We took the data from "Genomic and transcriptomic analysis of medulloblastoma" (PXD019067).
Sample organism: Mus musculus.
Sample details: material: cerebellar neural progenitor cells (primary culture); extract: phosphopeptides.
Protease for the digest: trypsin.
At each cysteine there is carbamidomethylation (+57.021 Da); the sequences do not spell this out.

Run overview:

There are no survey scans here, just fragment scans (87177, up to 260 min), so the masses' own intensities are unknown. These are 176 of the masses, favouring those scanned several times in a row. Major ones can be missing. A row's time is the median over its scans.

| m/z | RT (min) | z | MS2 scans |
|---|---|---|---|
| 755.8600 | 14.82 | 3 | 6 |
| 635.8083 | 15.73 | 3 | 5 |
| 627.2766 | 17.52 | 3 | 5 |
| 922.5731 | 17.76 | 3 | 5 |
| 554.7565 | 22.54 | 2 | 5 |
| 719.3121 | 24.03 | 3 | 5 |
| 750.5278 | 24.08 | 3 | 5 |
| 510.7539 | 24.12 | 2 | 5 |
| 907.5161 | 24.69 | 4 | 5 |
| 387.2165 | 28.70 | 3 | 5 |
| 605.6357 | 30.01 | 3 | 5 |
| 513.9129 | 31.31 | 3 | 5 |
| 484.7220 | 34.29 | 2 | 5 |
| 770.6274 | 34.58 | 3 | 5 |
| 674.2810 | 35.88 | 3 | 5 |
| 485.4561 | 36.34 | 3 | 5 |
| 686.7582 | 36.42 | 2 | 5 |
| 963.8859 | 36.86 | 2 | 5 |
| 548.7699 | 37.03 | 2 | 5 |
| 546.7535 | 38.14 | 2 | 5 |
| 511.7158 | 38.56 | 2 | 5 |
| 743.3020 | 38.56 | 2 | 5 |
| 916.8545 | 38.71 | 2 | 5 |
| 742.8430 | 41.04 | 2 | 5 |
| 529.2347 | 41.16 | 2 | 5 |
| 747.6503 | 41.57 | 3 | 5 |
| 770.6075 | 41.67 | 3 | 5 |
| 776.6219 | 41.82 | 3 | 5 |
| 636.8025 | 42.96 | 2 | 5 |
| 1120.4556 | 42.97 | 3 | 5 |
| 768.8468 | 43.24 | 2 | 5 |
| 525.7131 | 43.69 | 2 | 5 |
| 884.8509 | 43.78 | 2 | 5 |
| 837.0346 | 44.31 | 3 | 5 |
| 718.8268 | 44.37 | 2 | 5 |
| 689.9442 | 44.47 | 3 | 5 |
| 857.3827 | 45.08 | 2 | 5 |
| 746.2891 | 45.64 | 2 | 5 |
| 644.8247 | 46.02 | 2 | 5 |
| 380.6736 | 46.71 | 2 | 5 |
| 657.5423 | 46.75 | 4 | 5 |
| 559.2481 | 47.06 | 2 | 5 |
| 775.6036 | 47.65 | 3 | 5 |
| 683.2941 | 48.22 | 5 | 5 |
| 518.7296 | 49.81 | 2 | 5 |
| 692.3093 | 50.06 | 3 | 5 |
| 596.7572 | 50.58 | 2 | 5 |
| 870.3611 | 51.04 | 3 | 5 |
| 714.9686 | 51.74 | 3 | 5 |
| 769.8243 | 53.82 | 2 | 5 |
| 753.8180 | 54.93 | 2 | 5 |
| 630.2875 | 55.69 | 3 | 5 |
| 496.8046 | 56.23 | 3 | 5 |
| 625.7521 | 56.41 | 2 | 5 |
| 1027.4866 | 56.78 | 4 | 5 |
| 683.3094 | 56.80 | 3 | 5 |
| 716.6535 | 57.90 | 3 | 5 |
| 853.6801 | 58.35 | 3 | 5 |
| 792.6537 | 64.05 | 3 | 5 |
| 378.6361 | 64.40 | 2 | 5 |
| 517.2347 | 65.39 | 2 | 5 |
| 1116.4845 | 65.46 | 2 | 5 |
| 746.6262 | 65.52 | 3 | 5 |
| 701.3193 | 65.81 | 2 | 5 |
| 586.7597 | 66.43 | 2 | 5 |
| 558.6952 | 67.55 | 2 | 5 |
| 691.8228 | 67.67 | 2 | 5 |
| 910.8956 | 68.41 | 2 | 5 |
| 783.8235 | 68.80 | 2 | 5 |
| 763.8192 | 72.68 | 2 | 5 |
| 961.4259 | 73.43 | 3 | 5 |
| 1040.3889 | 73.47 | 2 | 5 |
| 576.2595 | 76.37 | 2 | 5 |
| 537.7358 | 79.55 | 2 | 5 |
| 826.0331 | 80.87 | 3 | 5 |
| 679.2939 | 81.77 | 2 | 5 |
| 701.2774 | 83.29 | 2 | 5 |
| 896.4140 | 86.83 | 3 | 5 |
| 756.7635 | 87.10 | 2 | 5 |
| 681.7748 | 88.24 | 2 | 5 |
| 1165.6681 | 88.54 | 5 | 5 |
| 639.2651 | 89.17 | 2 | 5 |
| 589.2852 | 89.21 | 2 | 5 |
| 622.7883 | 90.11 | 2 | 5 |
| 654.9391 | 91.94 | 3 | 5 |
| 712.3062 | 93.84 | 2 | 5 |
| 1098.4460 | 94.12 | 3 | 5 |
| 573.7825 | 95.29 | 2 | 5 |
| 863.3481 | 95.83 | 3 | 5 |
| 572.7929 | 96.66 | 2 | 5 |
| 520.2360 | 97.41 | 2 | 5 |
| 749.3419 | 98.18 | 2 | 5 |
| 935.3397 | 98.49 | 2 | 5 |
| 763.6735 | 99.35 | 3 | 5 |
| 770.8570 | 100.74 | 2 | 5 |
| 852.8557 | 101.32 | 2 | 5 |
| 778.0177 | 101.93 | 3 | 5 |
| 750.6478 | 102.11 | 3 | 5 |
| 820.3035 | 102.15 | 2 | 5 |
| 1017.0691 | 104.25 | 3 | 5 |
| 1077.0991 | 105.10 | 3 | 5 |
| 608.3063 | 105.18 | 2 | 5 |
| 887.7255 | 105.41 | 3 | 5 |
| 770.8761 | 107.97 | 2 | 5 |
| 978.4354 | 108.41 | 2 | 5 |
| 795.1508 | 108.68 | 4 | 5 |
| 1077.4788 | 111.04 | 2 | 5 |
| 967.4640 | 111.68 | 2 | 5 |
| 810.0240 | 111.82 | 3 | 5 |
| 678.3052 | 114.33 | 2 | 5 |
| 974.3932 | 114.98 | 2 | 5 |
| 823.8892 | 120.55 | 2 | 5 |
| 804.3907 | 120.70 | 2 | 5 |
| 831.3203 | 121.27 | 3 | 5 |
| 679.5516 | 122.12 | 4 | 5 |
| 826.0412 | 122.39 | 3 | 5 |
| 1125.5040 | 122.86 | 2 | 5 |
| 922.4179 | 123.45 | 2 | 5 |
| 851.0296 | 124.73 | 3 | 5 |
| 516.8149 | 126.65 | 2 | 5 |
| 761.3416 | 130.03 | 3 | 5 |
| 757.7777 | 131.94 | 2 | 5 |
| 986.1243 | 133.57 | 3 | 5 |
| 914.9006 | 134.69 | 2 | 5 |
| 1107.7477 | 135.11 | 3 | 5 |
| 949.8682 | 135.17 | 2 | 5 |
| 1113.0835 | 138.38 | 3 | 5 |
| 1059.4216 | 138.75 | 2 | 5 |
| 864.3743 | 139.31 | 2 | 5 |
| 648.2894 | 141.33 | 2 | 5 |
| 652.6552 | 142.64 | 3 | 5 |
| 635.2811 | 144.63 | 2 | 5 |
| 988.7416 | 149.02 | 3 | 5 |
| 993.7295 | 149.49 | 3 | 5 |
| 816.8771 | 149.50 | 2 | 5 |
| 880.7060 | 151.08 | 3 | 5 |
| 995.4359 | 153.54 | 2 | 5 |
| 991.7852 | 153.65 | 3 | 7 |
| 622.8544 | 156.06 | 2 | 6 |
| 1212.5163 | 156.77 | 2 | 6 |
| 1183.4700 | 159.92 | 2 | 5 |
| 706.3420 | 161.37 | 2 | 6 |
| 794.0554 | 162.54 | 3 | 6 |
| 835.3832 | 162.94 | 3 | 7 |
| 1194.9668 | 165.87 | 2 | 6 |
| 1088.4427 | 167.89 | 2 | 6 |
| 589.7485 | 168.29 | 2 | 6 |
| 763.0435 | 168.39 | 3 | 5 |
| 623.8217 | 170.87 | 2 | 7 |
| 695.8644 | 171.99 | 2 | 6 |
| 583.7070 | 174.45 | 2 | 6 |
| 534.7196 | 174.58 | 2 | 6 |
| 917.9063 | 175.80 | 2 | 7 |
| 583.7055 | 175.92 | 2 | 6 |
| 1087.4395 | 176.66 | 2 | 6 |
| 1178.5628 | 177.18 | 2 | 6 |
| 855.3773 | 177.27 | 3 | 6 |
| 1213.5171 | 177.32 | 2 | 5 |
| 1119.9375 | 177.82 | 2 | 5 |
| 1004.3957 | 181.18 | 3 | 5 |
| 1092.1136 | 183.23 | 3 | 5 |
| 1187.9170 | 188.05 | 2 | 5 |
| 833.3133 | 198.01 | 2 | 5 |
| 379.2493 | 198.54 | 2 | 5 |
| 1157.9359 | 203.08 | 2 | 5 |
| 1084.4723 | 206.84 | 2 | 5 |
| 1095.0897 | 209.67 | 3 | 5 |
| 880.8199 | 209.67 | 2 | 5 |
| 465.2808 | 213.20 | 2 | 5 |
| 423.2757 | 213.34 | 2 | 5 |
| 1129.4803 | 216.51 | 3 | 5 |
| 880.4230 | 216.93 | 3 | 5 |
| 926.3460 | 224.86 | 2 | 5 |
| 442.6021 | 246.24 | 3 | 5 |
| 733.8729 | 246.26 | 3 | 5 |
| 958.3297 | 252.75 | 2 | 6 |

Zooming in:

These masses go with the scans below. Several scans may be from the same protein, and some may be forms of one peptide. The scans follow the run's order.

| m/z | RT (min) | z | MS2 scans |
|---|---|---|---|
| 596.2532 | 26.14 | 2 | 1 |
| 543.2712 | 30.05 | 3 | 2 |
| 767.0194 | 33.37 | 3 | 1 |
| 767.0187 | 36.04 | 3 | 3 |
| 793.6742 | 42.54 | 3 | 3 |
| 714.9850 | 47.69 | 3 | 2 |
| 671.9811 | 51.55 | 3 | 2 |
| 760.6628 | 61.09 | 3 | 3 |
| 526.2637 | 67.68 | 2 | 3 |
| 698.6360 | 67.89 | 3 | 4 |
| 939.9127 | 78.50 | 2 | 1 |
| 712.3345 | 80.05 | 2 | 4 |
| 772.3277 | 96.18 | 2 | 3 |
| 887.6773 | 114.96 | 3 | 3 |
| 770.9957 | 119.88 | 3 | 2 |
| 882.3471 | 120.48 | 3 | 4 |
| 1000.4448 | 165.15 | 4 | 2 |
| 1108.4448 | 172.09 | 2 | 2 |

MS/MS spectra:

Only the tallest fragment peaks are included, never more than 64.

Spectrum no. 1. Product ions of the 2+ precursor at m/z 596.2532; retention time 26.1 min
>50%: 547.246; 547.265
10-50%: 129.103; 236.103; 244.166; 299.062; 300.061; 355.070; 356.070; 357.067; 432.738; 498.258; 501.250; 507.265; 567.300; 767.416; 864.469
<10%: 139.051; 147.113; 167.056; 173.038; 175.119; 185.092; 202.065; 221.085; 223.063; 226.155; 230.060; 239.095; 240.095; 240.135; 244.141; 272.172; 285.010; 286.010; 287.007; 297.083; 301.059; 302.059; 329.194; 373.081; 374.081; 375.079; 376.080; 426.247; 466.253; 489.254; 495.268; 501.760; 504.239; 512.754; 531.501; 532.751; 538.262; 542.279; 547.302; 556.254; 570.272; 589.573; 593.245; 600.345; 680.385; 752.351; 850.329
Possible identities:
* S(ph)CPSITHGPR: 0.99
Interpreted peaks:
- y1 +R, 175.119
- y2 +P, 272.172
- y3 +G, 329.194
- y4 +H, 466.253
- y5 +T, 567.300
- y6 +I, 680.385
- y7 +S, 767.416
- y8 +P, 864.469
- y8²⁺, 432.738
- y9²⁺ +C, 512.754
- y9-NH3²⁺, 504.239
- b2-H3PO4, 230.060
- p-H3PO4²⁺, 547.265

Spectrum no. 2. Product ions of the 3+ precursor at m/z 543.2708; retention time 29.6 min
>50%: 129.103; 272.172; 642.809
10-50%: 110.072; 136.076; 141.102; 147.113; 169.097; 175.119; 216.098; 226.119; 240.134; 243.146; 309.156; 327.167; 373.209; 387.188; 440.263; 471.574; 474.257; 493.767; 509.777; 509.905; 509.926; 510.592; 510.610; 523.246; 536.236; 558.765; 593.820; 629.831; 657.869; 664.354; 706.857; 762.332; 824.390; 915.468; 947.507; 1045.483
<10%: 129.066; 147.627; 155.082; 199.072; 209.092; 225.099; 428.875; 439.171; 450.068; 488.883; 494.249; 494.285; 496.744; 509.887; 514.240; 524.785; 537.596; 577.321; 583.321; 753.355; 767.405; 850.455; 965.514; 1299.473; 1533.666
Possible identities:
* TNKPAAPSVSHVS(ph)PR: 0.99
Interpreted peaks:
- y1 +R, 175.119
- y2 +P, 272.172
- y3 +S(ph), 439.171
- y6 +SHV, 762.332
- y9 +PSV, 1045.483
- y9²⁺, 523.246
- y10²⁺ +A, 558.765
- y12²⁺ +PA, 642.809
- y12³⁺, 428.875
- y13²⁺ +K, 706.857
- y13³⁺, 471.574
- b2 +TN, 216.098
- b6, 583.321
- b8 +PS, 767.405
- y4-H3PO4, 440.263
- y5-H3PO4, 577.321
- y6-H3PO4, 664.354
- y8-H3PO4, 850.455
- y9-H3PO4, 947.507
- y9-H3PO4²⁺, 474.257
- y9-H2O²⁺, 514.240
- y10-H3PO4²⁺, 509.777
- y12-H3PO4²⁺, 593.820
- y13-H3PO4²⁺, 657.869
- b2-NH3, 199.072
- b3-NH3, 327.167
- b13-H3PO4²⁺, 629.831
- p-H3PO4³⁺, 510.610
- p-NH3³⁺, 537.596
- int PA-CO, 141.102
- int PA, 169.097
- int SH, 225.099
- int PAA, 240.134
- int NK, 243.146
- Imm-H, 110.072

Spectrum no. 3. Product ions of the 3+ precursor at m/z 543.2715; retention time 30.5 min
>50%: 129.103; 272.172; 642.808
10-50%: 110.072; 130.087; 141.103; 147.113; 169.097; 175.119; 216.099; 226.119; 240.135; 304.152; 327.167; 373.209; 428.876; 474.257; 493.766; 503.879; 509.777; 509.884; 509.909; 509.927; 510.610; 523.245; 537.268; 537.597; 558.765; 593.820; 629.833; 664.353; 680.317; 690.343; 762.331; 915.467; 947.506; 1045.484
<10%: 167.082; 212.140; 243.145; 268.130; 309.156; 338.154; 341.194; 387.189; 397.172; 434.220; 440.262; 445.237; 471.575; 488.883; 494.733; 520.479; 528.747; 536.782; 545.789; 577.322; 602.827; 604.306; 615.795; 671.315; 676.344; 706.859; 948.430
Same precursor as scan 2. Recurring here: scan 2's y6, y9, y9²⁺, y10²⁺, y12²⁺, y12³⁺, y13²⁺ and y13³⁺.
Possible identities:
* TNKPAAPSVSHVS(ph)PR: 0.99
Interpreted peaks:
- y1 +R, 175.119
- y2 +P, 272.172
- y5²⁺ +HVS(ph), 338.154
- y6 +S, 762.331
- y8 +SV, 948.430
- y9 +P, 1045.484
- y9²⁺, 523.245
- y10²⁺ +A, 558.765
- y12²⁺ +PA, 642.808
- y12³⁺, 428.876
- y13²⁺ +K, 706.859
- y13³⁺, 471.575
- b2 +TN, 216.099
- b11²⁺, 545.789
- y3-H3PO4, 341.194
- y4-H3PO4, 440.262
- y5-H3PO4, 577.322
- y6-H3PO4, 664.353
- y9-H3PO4, 947.506
- y9-H3PO4²⁺, 474.257
- y10-H3PO4²⁺, 509.777
- y12-H3PO4²⁺, 593.820
- b3-NH3, 327.167
- b11-H2O²⁺, 536.782
- b13-H3PO4²⁺, 629.833
- p-H3PO4³⁺, 510.610
- p-H2O³⁺, 537.268
- p-NH3³⁺, 537.597
- int PA-CO, 141.103
- int PA, 169.097
- int PAA, 240.135
- int NK, 243.145
- Imm-H, 110.072

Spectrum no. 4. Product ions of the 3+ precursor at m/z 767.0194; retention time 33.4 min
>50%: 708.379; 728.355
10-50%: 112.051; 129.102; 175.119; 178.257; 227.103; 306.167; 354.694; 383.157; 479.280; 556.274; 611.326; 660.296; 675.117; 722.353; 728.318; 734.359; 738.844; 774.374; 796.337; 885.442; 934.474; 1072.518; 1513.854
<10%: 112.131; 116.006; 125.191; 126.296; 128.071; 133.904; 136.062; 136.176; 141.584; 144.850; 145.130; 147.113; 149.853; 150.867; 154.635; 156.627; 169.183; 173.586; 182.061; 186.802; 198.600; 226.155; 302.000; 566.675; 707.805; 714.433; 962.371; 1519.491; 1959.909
Possible identities:
* RDSTEAPKPESS(ph)PEPPPGQGR: 0.70
* RDSTEAPKPES(ph)SPEPPPGQGR: 0.15
The site of the modification is ambiguous.
Interpreted peaks, assuming the first:
- y1 +R, 175.119
- y6, 611.326
- y6²⁺, 306.167
- y7 +P, 708.379
- y7²⁺, 354.694
- y9 +PE, 934.474
- y13²⁺, 707.805
- b6, 660.296
- b8 +PK, 885.442
- b10²⁺ +PE, 556.274
- b14²⁺, 796.337
- p-H3PO4³⁺, 734.359
- int PK, 226.155
- int PE, 227.103

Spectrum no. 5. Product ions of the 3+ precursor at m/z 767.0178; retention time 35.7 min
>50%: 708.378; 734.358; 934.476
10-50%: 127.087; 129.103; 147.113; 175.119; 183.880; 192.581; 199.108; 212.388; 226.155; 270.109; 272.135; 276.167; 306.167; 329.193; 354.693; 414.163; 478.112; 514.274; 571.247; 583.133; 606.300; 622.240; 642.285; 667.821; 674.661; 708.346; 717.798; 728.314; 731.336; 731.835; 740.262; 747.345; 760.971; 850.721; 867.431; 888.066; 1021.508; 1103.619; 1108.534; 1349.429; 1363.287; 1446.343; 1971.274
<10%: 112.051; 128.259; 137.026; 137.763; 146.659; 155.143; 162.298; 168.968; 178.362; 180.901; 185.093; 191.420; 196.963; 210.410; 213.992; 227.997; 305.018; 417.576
Possible identities:
* RDS(ph)TEAPKPESSPEPPPGQGR: 0.65
* RDST(ph)EAPKPESSPEPPPGQGR: 0.35
The site of the modification is ambiguous.
Interpreted peaks, assuming the first:
- y1 +R, 175.119
- y5, 514.274
- y6²⁺ +P, 306.167
- y7 +P, 708.378
- y7²⁺, 354.693
- y9 +PE, 934.476
- y10 +S, 1021.508
- y11 +S, 1108.534
- y13²⁺ +PE, 667.821
- b2 +RD, 272.135
- b6, 740.262
- b5-H3PO4, 571.247
- b6-H3PO4, 642.285
- b8-H3PO4, 867.431
- b14-H3PO4²⁺, 747.345
- p-H3PO4³⁺, 734.358
- int SP, 185.093
- int PK, 226.155

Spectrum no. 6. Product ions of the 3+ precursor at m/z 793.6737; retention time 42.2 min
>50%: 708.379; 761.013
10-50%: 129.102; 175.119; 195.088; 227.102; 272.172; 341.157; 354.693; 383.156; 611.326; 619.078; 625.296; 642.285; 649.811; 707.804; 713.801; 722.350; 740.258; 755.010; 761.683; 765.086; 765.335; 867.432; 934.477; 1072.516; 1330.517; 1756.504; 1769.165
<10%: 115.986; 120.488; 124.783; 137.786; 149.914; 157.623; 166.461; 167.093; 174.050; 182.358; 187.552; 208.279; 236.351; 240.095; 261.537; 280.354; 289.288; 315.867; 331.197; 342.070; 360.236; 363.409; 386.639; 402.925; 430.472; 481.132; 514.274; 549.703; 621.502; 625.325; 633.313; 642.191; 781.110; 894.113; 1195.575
Possible identities:
* RDS(ph)TEAPKPESS(ph)PEPPPGQGR: 0.50
* RDST(ph)EAPKPESS(ph)PEPPPGQGR: 0.15
* RDS(ph)TEAPKPES(ph)SPEPPPGQGR: 0.15
The site of the modification is ambiguous.
Interpreted peaks, assuming the first:
- y1 +R, 175.119
- y5, 514.274
- y6 +P, 611.326
- y7 +P, 708.379
- y7²⁺, 354.693
- y9 +PE, 934.477
- y13²⁺, 707.804
- b6, 740.258
- b3-H3PO4, 341.157
- b6-H3PO4, 642.285
- b8-H3PO4, 867.432
- p-H3PO4³⁺, 761.013
- int PESS(ph), 481.132

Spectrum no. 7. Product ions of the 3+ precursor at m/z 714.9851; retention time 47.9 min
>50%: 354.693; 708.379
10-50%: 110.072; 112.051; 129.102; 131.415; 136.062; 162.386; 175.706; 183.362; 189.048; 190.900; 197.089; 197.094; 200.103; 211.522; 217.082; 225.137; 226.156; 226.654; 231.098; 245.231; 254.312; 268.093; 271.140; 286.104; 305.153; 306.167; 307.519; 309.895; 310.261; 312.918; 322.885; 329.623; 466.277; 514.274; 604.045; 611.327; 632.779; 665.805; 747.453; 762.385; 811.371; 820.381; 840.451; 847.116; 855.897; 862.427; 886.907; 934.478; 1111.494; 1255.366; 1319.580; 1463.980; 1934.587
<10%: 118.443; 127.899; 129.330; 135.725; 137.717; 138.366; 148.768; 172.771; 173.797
Possible identities:
* DSTEAPKPESS(ph)PEPPPGQGR: 0.55
* DSTEAPKPES(ph)SPEPPPGQGR: 0.35
The site of the modification is ambiguous.
Interpreted peaks, assuming the first:
- y5, 514.274
- y6 +P, 611.327
- y6²⁺, 306.167
- y7 +P, 708.379
- y7²⁺, 354.693
- y9 +PE, 934.478
- y15²⁺, 820.381
- y16²⁺ +A, 855.897
- y15-H2O²⁺, 811.371
- b3-H2O, 286.104
- b11-H3PO4, 1111.494

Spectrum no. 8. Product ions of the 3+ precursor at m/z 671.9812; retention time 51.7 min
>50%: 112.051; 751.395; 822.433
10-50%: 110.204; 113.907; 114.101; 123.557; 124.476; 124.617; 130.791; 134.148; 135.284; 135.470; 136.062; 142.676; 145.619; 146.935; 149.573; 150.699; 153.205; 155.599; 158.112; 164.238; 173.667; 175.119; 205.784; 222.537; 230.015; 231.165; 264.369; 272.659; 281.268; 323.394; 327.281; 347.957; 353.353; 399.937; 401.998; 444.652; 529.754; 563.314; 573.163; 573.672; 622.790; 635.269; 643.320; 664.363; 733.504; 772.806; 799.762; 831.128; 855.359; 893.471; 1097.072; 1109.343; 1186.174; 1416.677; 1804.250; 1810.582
Possible identities:
* GTSRPGT(ph)PSAEAASTSSTLR: 0.50
* GTSRPGTPS(ph)AEAASTSSTLR: 0.15
* GTS(ph)RPGTPSAEAASTSSTLR: 0.15
* GT(ph)SRPGTPSAEAASTSSTLR: 0.05
The site of the modification is ambiguous.
Interpreted peaks, assuming the first:
- y1 +R, 175.119
- y5, 563.314
- y6 +T, 664.363
- y7 +S, 751.395
- y8 +A, 822.433
- y9 +A, 893.471
- b18-NH3²⁺, 855.359

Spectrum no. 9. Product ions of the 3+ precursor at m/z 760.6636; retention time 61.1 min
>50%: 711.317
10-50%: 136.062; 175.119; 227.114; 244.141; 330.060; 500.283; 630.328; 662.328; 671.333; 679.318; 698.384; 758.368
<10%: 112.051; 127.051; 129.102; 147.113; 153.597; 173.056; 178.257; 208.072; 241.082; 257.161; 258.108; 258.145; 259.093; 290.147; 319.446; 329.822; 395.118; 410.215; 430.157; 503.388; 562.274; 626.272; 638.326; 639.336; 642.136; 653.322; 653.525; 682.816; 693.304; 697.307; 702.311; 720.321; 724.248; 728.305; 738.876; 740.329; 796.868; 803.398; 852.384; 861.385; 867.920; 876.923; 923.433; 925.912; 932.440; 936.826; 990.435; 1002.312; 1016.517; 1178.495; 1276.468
Possible identities:
* GDQEEELDRPVSS(ph)PGEAEQK: 0.70
* GDQEEELDRPVS(ph)SPGEAEQK: 0.15
The site of the modification is ambiguous.
Interpreted peaks, assuming the first:
- y1 +K, 147.113
- y7, 758.368
- y12²⁺, 682.816
- y13²⁺ +D, 740.329
- y14²⁺ +L, 796.868
- y15²⁺ +E, 861.385
- y16²⁺ +E, 925.912
- y17²⁺ +E, 990.435
- b2 +GD, 173.056
- b4 +QE, 430.157
- y1-H2O, 129.102
- y2-H2O, 257.161
- y2-NH3, 258.145
- y15-H2O²⁺, 852.384
- y16-H3PO4²⁺, 876.923

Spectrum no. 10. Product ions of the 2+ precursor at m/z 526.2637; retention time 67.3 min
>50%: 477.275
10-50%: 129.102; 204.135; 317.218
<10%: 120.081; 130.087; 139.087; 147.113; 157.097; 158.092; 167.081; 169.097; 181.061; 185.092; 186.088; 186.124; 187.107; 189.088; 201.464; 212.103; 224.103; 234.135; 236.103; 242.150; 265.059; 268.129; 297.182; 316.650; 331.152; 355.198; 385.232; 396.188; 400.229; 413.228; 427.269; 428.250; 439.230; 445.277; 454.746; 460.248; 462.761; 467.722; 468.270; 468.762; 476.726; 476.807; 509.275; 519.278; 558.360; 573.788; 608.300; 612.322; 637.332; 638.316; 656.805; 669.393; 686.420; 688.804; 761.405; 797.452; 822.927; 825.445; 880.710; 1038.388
Possible identities:
* S(ph)PTQLQLGK: 0.85
* SPT(ph)QLQLGK: 0.15
The site of the modification is ambiguous.
Interpreted peaks, assuming the first:
- y1 +K, 147.113
- y2 +G, 204.135
- y3 +L, 317.218
- y4 +Q, 445.277
- y5 +L, 558.360
- y6 +Q, 686.420
- b2 +S(ph)P, 265.059
- y1-H2O, 129.102
- y1-NH3, 130.087
- y2-H2O, 186.124
- y2-NH3, 187.107
- y4-H2O, 427.269
- y4-NH3, 428.250
- y6-NH3, 669.393
- y7-H2O²⁺, 385.232
- b2-H3PO4, 167.081
- b3-H3PO4, 268.129
- b4-H3PO4, 396.188
- b5-H3PO4, 509.275
- b6-H3PO4, 637.332
- p-H3PO4²⁺, 477.275
- int QL, 242.150

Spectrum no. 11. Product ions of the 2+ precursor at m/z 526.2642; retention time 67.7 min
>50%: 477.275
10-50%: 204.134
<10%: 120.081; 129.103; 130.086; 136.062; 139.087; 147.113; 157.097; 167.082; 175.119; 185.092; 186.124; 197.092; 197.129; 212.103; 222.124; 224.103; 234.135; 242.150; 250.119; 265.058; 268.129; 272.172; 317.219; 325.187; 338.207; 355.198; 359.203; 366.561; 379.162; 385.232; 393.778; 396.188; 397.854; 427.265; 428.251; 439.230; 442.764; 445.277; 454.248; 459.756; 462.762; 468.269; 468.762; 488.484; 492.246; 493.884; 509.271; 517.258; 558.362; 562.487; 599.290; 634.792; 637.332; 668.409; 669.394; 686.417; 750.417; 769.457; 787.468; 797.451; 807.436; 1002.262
Same precursor as scan 10 and at about the same time. The peaks in common include that scan's b2, y1, y2, y3, y4, y5 and y6.
Possible identities:
* S(ph)PTQLQLGK: 0.99
Interpreted peaks:
- y1 +K, 147.113
- y2 +G, 204.134
- y3 +L, 317.219
- y4 +Q, 445.277
- y5 +L, 558.362
- y6 +Q, 686.417
- y7 +T, 787.468
- y8²⁺ +P, 442.764
- b2 +S(ph)P, 265.058
- y1-H2O, 129.103
- y1-NH3, 130.086
- y2-H2O, 186.124
- y4-H2O, 427.265
- y4-NH3, 428.251
- y6-NH3, 669.394
- y7-H2O, 769.457
- y7-H2O²⁺, 385.232
- b2-H3PO4, 167.082
- b3-H3PO4, 268.129
- b4-H3PO4, 396.188
- b5-H3PO4, 509.271
- b6-H3PO4, 637.332
- b7-H3PO4, 750.417
- b8-H3PO4, 807.436
- p-H3PO4²⁺, 477.275
- p-H2O²⁺, 517.258
- int QL, 242.150

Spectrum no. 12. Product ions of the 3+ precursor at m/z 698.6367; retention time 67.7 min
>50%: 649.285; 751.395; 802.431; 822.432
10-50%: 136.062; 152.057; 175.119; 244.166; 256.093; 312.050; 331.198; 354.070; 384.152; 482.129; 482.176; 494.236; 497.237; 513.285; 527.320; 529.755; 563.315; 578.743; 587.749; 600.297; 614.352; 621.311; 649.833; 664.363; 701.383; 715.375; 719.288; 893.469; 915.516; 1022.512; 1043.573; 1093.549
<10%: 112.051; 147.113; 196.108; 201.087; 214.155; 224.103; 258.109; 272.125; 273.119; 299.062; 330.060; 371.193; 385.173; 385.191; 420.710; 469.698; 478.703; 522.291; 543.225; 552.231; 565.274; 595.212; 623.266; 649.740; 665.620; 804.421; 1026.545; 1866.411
Possible identities:
* GTS(ph)RPGT(ph)PSAEAASTSSTLR: 0.50
* GT(ph)SRPGT(ph)PSAEAASTSSTLR: 0.40
The site of the modification is ambiguous.
Interpreted peaks, assuming the first:
- y1 +R, 175.119
- y5, 563.315
- y6 +T, 664.363
- y7 +S, 751.395
- y8 +A, 822.432
- y9 +A, 893.469
- y10 +E, 1022.512
- y11 +A, 1093.549
- b4, 482.176
- y8-H2O, 804.421
- b7-H3PO4, 719.288
- b11-H3PO4²⁺, 552.231
- b12-H3PO4²⁺, 587.749
- b13-H3PO4²⁺, 623.266
- int AEA, 272.125
- int PSAE, 385.173

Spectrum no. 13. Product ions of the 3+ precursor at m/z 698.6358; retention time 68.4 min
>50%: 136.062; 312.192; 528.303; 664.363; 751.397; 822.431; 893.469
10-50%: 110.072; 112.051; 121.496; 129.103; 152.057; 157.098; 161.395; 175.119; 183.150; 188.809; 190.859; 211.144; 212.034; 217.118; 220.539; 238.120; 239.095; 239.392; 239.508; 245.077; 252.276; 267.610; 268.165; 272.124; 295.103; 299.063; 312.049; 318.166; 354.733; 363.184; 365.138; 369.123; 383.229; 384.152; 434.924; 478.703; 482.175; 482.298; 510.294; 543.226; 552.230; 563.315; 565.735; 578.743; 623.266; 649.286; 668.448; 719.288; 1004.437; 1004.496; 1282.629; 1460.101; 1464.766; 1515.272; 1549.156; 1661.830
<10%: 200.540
Possible identities:
* GTS(ph)RPGT(ph)PSAEAASTSSTLR: 0.45
* GT(ph)SRPGT(ph)PSAEAASTSSTLR: 0.35
The site of the modification is ambiguous.
Interpreted peaks, assuming the first:
- y1 +R, 175.119
- y5, 563.315
- y6 +T, 664.363
- y7 +S, 751.397
- y8 +A, 822.431
- y9 +A, 893.469
- b4, 482.175
- y10-H2O, 1004.496
- b7-H3PO4, 719.288
- b11-H3PO4²⁺, 552.230
- b13-H3PO4²⁺, 623.266
- int AEA, 272.124

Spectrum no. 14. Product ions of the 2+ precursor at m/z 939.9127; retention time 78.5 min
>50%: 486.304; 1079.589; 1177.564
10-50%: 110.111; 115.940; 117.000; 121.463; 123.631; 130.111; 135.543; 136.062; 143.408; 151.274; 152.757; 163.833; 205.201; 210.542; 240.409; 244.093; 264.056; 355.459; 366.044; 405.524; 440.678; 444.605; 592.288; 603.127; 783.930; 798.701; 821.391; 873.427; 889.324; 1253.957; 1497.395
Possible identities:
* ENEEAEPSTAPGT(ph)PTLR: 0.90
Interpreted peaks:
- y4, 486.304
- y7 +PGT(ph), 821.391
- y11, 1177.564
- b2 +EN, 244.093
- y11-H3PO4, 1079.589

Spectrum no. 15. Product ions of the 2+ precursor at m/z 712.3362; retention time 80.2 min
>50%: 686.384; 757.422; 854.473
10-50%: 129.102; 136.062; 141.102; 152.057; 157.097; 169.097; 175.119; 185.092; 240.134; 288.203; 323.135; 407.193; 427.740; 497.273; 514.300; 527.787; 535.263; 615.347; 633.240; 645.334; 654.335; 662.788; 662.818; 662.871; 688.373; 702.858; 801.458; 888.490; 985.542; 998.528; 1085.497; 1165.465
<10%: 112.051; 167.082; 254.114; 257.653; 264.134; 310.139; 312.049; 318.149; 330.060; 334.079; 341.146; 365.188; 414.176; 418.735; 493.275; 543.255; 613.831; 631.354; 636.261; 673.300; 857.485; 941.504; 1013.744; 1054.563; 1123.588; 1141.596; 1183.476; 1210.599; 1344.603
Possible identities:
* SPSS(ph)PSLGSLQQR: 0.85
* SPS(ph)SPSLGSLQQR: 0.10
The site of the modification is ambiguous.
Interpreted peaks, assuming the first:
- y1 +R, 175.119
- y5, 631.354
- y6 +G, 688.373
- y7 +L, 801.458
- y8 +S, 888.490
- y9 +P, 985.542
- y9²⁺, 493.275
- b2 +SP, 185.092
- y10-H3PO4, 1054.563
- y10-H3PO4²⁺, 527.787
- y11-H3PO4, 1141.596
- b2-H2O, 167.082
- b3-H2O, 254.114
- b4-H3PO4, 341.146
- a2, 157.097

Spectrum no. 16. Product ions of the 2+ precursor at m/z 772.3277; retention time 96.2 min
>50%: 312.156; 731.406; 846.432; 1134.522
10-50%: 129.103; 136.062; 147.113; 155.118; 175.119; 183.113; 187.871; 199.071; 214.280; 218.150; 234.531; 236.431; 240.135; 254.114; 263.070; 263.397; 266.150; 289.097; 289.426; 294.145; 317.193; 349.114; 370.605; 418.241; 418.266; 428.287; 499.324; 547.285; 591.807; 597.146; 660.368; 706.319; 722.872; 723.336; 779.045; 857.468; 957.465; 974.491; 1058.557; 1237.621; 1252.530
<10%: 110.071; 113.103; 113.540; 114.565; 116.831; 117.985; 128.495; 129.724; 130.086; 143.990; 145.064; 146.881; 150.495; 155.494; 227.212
Possible identities:
* S(ph)LECQDALETAAR: 0.99
Interpreted peaks:
- y1 +R, 175.119
- y3 +AA, 317.193
- y4 +T, 418.241
- y5 +E, 547.285
- y6 +L, 660.368
- y7 +A, 731.406
- y8 +D, 846.432
- y9 +Q, 974.491
- y10 +C, 1134.522
- y9-NH3, 957.465
- b2-H3PO4, 183.113
- b3-H3PO4, 312.156
- p-H3PO4²⁺, 723.336
- int CQ, 289.097

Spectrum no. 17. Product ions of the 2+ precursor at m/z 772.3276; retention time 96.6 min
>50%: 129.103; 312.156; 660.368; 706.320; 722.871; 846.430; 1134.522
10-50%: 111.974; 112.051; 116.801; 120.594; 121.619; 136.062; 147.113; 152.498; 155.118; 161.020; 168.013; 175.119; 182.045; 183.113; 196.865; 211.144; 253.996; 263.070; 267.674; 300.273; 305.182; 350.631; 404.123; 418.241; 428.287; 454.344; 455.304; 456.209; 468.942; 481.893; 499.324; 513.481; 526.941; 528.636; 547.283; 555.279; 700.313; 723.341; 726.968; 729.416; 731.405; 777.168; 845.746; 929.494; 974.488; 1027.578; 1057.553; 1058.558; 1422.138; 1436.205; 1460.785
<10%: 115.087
The same precursor as scan 16 and at about the same time. The peaks in common include that scan's y1, y4, y5, y6, y7, y8, y9 and y10.
Possible identities:
* S(ph)LECQDALETAAR: 0.99
Interpreted peaks:
- y1 +R, 175.119
- y4 +TAA, 418.241
- y5 +E, 547.283
- y6 +L, 660.368
- y7 +A, 731.405
- y8 +D, 846.430
- y9 +Q, 974.488
- y10 +C, 1134.522
- b2-H3PO4, 183.113
- b3-H3PO4, 312.156
- p-H3PO4²⁺, 723.341
- int CQD, 404.123

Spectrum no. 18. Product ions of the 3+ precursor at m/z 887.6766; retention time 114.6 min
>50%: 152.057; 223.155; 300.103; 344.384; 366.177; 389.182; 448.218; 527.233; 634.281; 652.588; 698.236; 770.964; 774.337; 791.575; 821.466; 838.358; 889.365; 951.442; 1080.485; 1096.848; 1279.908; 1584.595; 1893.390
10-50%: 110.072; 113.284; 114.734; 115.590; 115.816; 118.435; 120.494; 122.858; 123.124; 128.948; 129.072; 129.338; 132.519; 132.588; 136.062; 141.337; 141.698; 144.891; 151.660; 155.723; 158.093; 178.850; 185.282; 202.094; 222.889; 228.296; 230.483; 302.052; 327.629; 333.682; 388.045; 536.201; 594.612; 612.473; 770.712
Possible identities:
* IHDLEDDLEM(ox)SSDASDAS(ph)GEEGSR: 0.90
Interpreted peaks:
- y4, 448.218
- y6 +GE, 634.281
- b3 +IHD, 366.177
- b7, 838.358
- b8 +L, 951.442
- b9 +E, 1080.485
- y1-NH3, 158.093
- y8-H3PO4, 774.337
- y9-H3PO4, 889.365
- a2, 223.155
- Imm-H, 110.072

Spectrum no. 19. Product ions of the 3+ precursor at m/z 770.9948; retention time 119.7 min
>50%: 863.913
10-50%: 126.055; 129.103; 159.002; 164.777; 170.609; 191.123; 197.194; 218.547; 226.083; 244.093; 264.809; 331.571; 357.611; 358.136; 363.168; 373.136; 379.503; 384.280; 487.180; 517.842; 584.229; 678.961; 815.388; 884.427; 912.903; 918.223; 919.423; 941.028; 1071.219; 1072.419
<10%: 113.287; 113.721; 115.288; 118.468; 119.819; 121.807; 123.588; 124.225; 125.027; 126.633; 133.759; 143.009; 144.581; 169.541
Possible identities:
* NDQEPPPEVLDFS(ph)DDEKEK: 0.60
Interpreted peaks:
- y15²⁺, 912.903
- b3 +NDQ, 358.136
- b4 +E, 487.180
- b5 +P, 584.229
- y1-H2O, 129.103
- y14-H3PO4²⁺, 815.388
- y15-H3PO4²⁺, 863.913
- int DQE, 373.136

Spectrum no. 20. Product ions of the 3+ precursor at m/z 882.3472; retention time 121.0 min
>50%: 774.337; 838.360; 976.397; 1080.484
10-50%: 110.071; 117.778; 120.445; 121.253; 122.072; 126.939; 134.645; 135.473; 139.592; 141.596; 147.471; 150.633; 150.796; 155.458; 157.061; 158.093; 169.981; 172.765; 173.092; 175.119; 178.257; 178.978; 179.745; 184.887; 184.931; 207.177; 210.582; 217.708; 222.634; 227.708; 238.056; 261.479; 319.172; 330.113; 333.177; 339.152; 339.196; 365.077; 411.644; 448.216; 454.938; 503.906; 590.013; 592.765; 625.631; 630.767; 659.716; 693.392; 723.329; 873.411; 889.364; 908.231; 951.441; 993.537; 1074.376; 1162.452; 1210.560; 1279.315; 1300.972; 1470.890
Relative to scan 18, this peptide measures about 15.99 Da lighter. Recurring here: scan 18's b7, b8, b9 and y4.
Possible identities:
* IHDLEDDLEMSSDASDAS(ph)GEEGSR: 0.90
Interpreted peaks:
- y1 +R, 175.119
- y3 +GS, 319.172
- y4 +E, 448.216
- y10, 1074.376
- b6, 723.329
- b7 +D, 838.360
- b8 +L, 951.441
- b9 +E, 1080.484
- y1-NH3, 158.093
- y8-H3PO4, 774.337
- y9-H3PO4, 889.364
- y10-H3PO4, 976.397
- y12-H3PO4, 1162.452
- Imm-H, 110.071

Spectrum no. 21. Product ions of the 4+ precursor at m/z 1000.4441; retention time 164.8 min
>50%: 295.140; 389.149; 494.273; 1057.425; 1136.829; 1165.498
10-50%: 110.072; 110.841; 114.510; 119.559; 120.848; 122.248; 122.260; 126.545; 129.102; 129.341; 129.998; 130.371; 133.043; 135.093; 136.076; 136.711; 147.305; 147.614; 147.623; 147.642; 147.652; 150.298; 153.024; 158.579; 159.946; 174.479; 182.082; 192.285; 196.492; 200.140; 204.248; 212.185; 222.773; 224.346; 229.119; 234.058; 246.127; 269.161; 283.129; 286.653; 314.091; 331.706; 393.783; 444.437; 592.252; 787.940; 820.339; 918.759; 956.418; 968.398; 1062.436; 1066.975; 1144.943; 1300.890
Possible identities: unknown

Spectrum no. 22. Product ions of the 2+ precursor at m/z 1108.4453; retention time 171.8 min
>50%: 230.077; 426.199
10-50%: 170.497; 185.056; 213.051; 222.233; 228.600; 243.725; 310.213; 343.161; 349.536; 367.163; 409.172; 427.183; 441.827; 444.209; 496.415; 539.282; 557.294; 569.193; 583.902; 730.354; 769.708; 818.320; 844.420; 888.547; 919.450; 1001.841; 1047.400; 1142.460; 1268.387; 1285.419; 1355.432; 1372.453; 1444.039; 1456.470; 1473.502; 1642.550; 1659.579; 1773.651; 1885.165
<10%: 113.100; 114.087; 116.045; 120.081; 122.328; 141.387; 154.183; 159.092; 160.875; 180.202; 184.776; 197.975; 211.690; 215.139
Possible identities: not identified

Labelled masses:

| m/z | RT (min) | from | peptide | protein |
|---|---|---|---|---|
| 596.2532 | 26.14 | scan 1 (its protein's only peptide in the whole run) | S(ph)CPSITHGPR | Frmd5 (rests on one peptide) |
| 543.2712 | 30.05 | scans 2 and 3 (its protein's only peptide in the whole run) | TNKPAAPSVSHVS(ph)PR | Atrip (rests on one peptide) |
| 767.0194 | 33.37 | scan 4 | RDSTEAPKPESS(ph)PEPPPGQGR (site uncertain) | Ints1 |
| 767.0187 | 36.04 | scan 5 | RDS(ph)TEAPKPESSPEPPPGQGR (site uncertain) | Ints1 |
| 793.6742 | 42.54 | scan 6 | RDS(ph)TEAPKPESS(ph)PEPPPGQGR (site uncertain) | Ints1 |
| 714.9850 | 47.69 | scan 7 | DSTEAPKPESS(ph)PEPPPGQGR (site uncertain) | Ints1 |
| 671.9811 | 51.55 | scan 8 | GTSRPGT(ph)PSAEAASTSSTLR (site uncertain) | Gtf2f1 |
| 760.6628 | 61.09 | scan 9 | GDQEEELDRPVSS(ph)PGEAEQK (site uncertain) | Zzef1 |
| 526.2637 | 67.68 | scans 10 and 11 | S(ph)PTQLQLGK | Arhgap32 |
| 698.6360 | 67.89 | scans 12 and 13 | GTS(ph)RPGT(ph)PSAEAASTSSTLR (site uncertain) | Gtf2f1 |
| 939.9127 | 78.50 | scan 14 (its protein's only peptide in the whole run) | ENEEAEPSTAPGT(ph)PTLR | Abcc4 (rests on one peptide) |
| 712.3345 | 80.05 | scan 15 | SPSS(ph)PSLGSLQQR (site uncertain) | Clip3 |
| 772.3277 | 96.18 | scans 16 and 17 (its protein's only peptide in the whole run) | S(ph)LECQDALETAAR | Abcc5 (rests on one peptide) |
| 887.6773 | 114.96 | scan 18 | IHDLEDDLEM(ox)SSDASDAS(ph)GEEGSR | Gtf2f1 |
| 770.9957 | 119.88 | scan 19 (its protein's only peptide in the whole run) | NDQEPPPEVLDFS(ph)DDEKEK (uncertain) | Naf1, if the peptide is right (rests on one peptide) |
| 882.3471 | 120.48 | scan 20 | IHDLEDDLEMSSDASDAS(ph)GEEGSR | Gtf2f1 |
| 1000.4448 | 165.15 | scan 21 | unassigned | - |
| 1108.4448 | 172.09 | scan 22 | unassigned | - |

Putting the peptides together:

- Scans 4, 5, 6 and 7: 2 peptides of Integrator complex subunit 1 (Ints1, Q6P4S8). These scans cover residues 1318-1338 of its 2195 residues.
- Scans 8, 12, 18 and 20: 2 peptides of General transcription factor IIF subunit 1 (Gtf2f1, Q3THK3). These scans cover residues 207-230 and 383-402 of its 508 residues. Scan 13 may belong here too.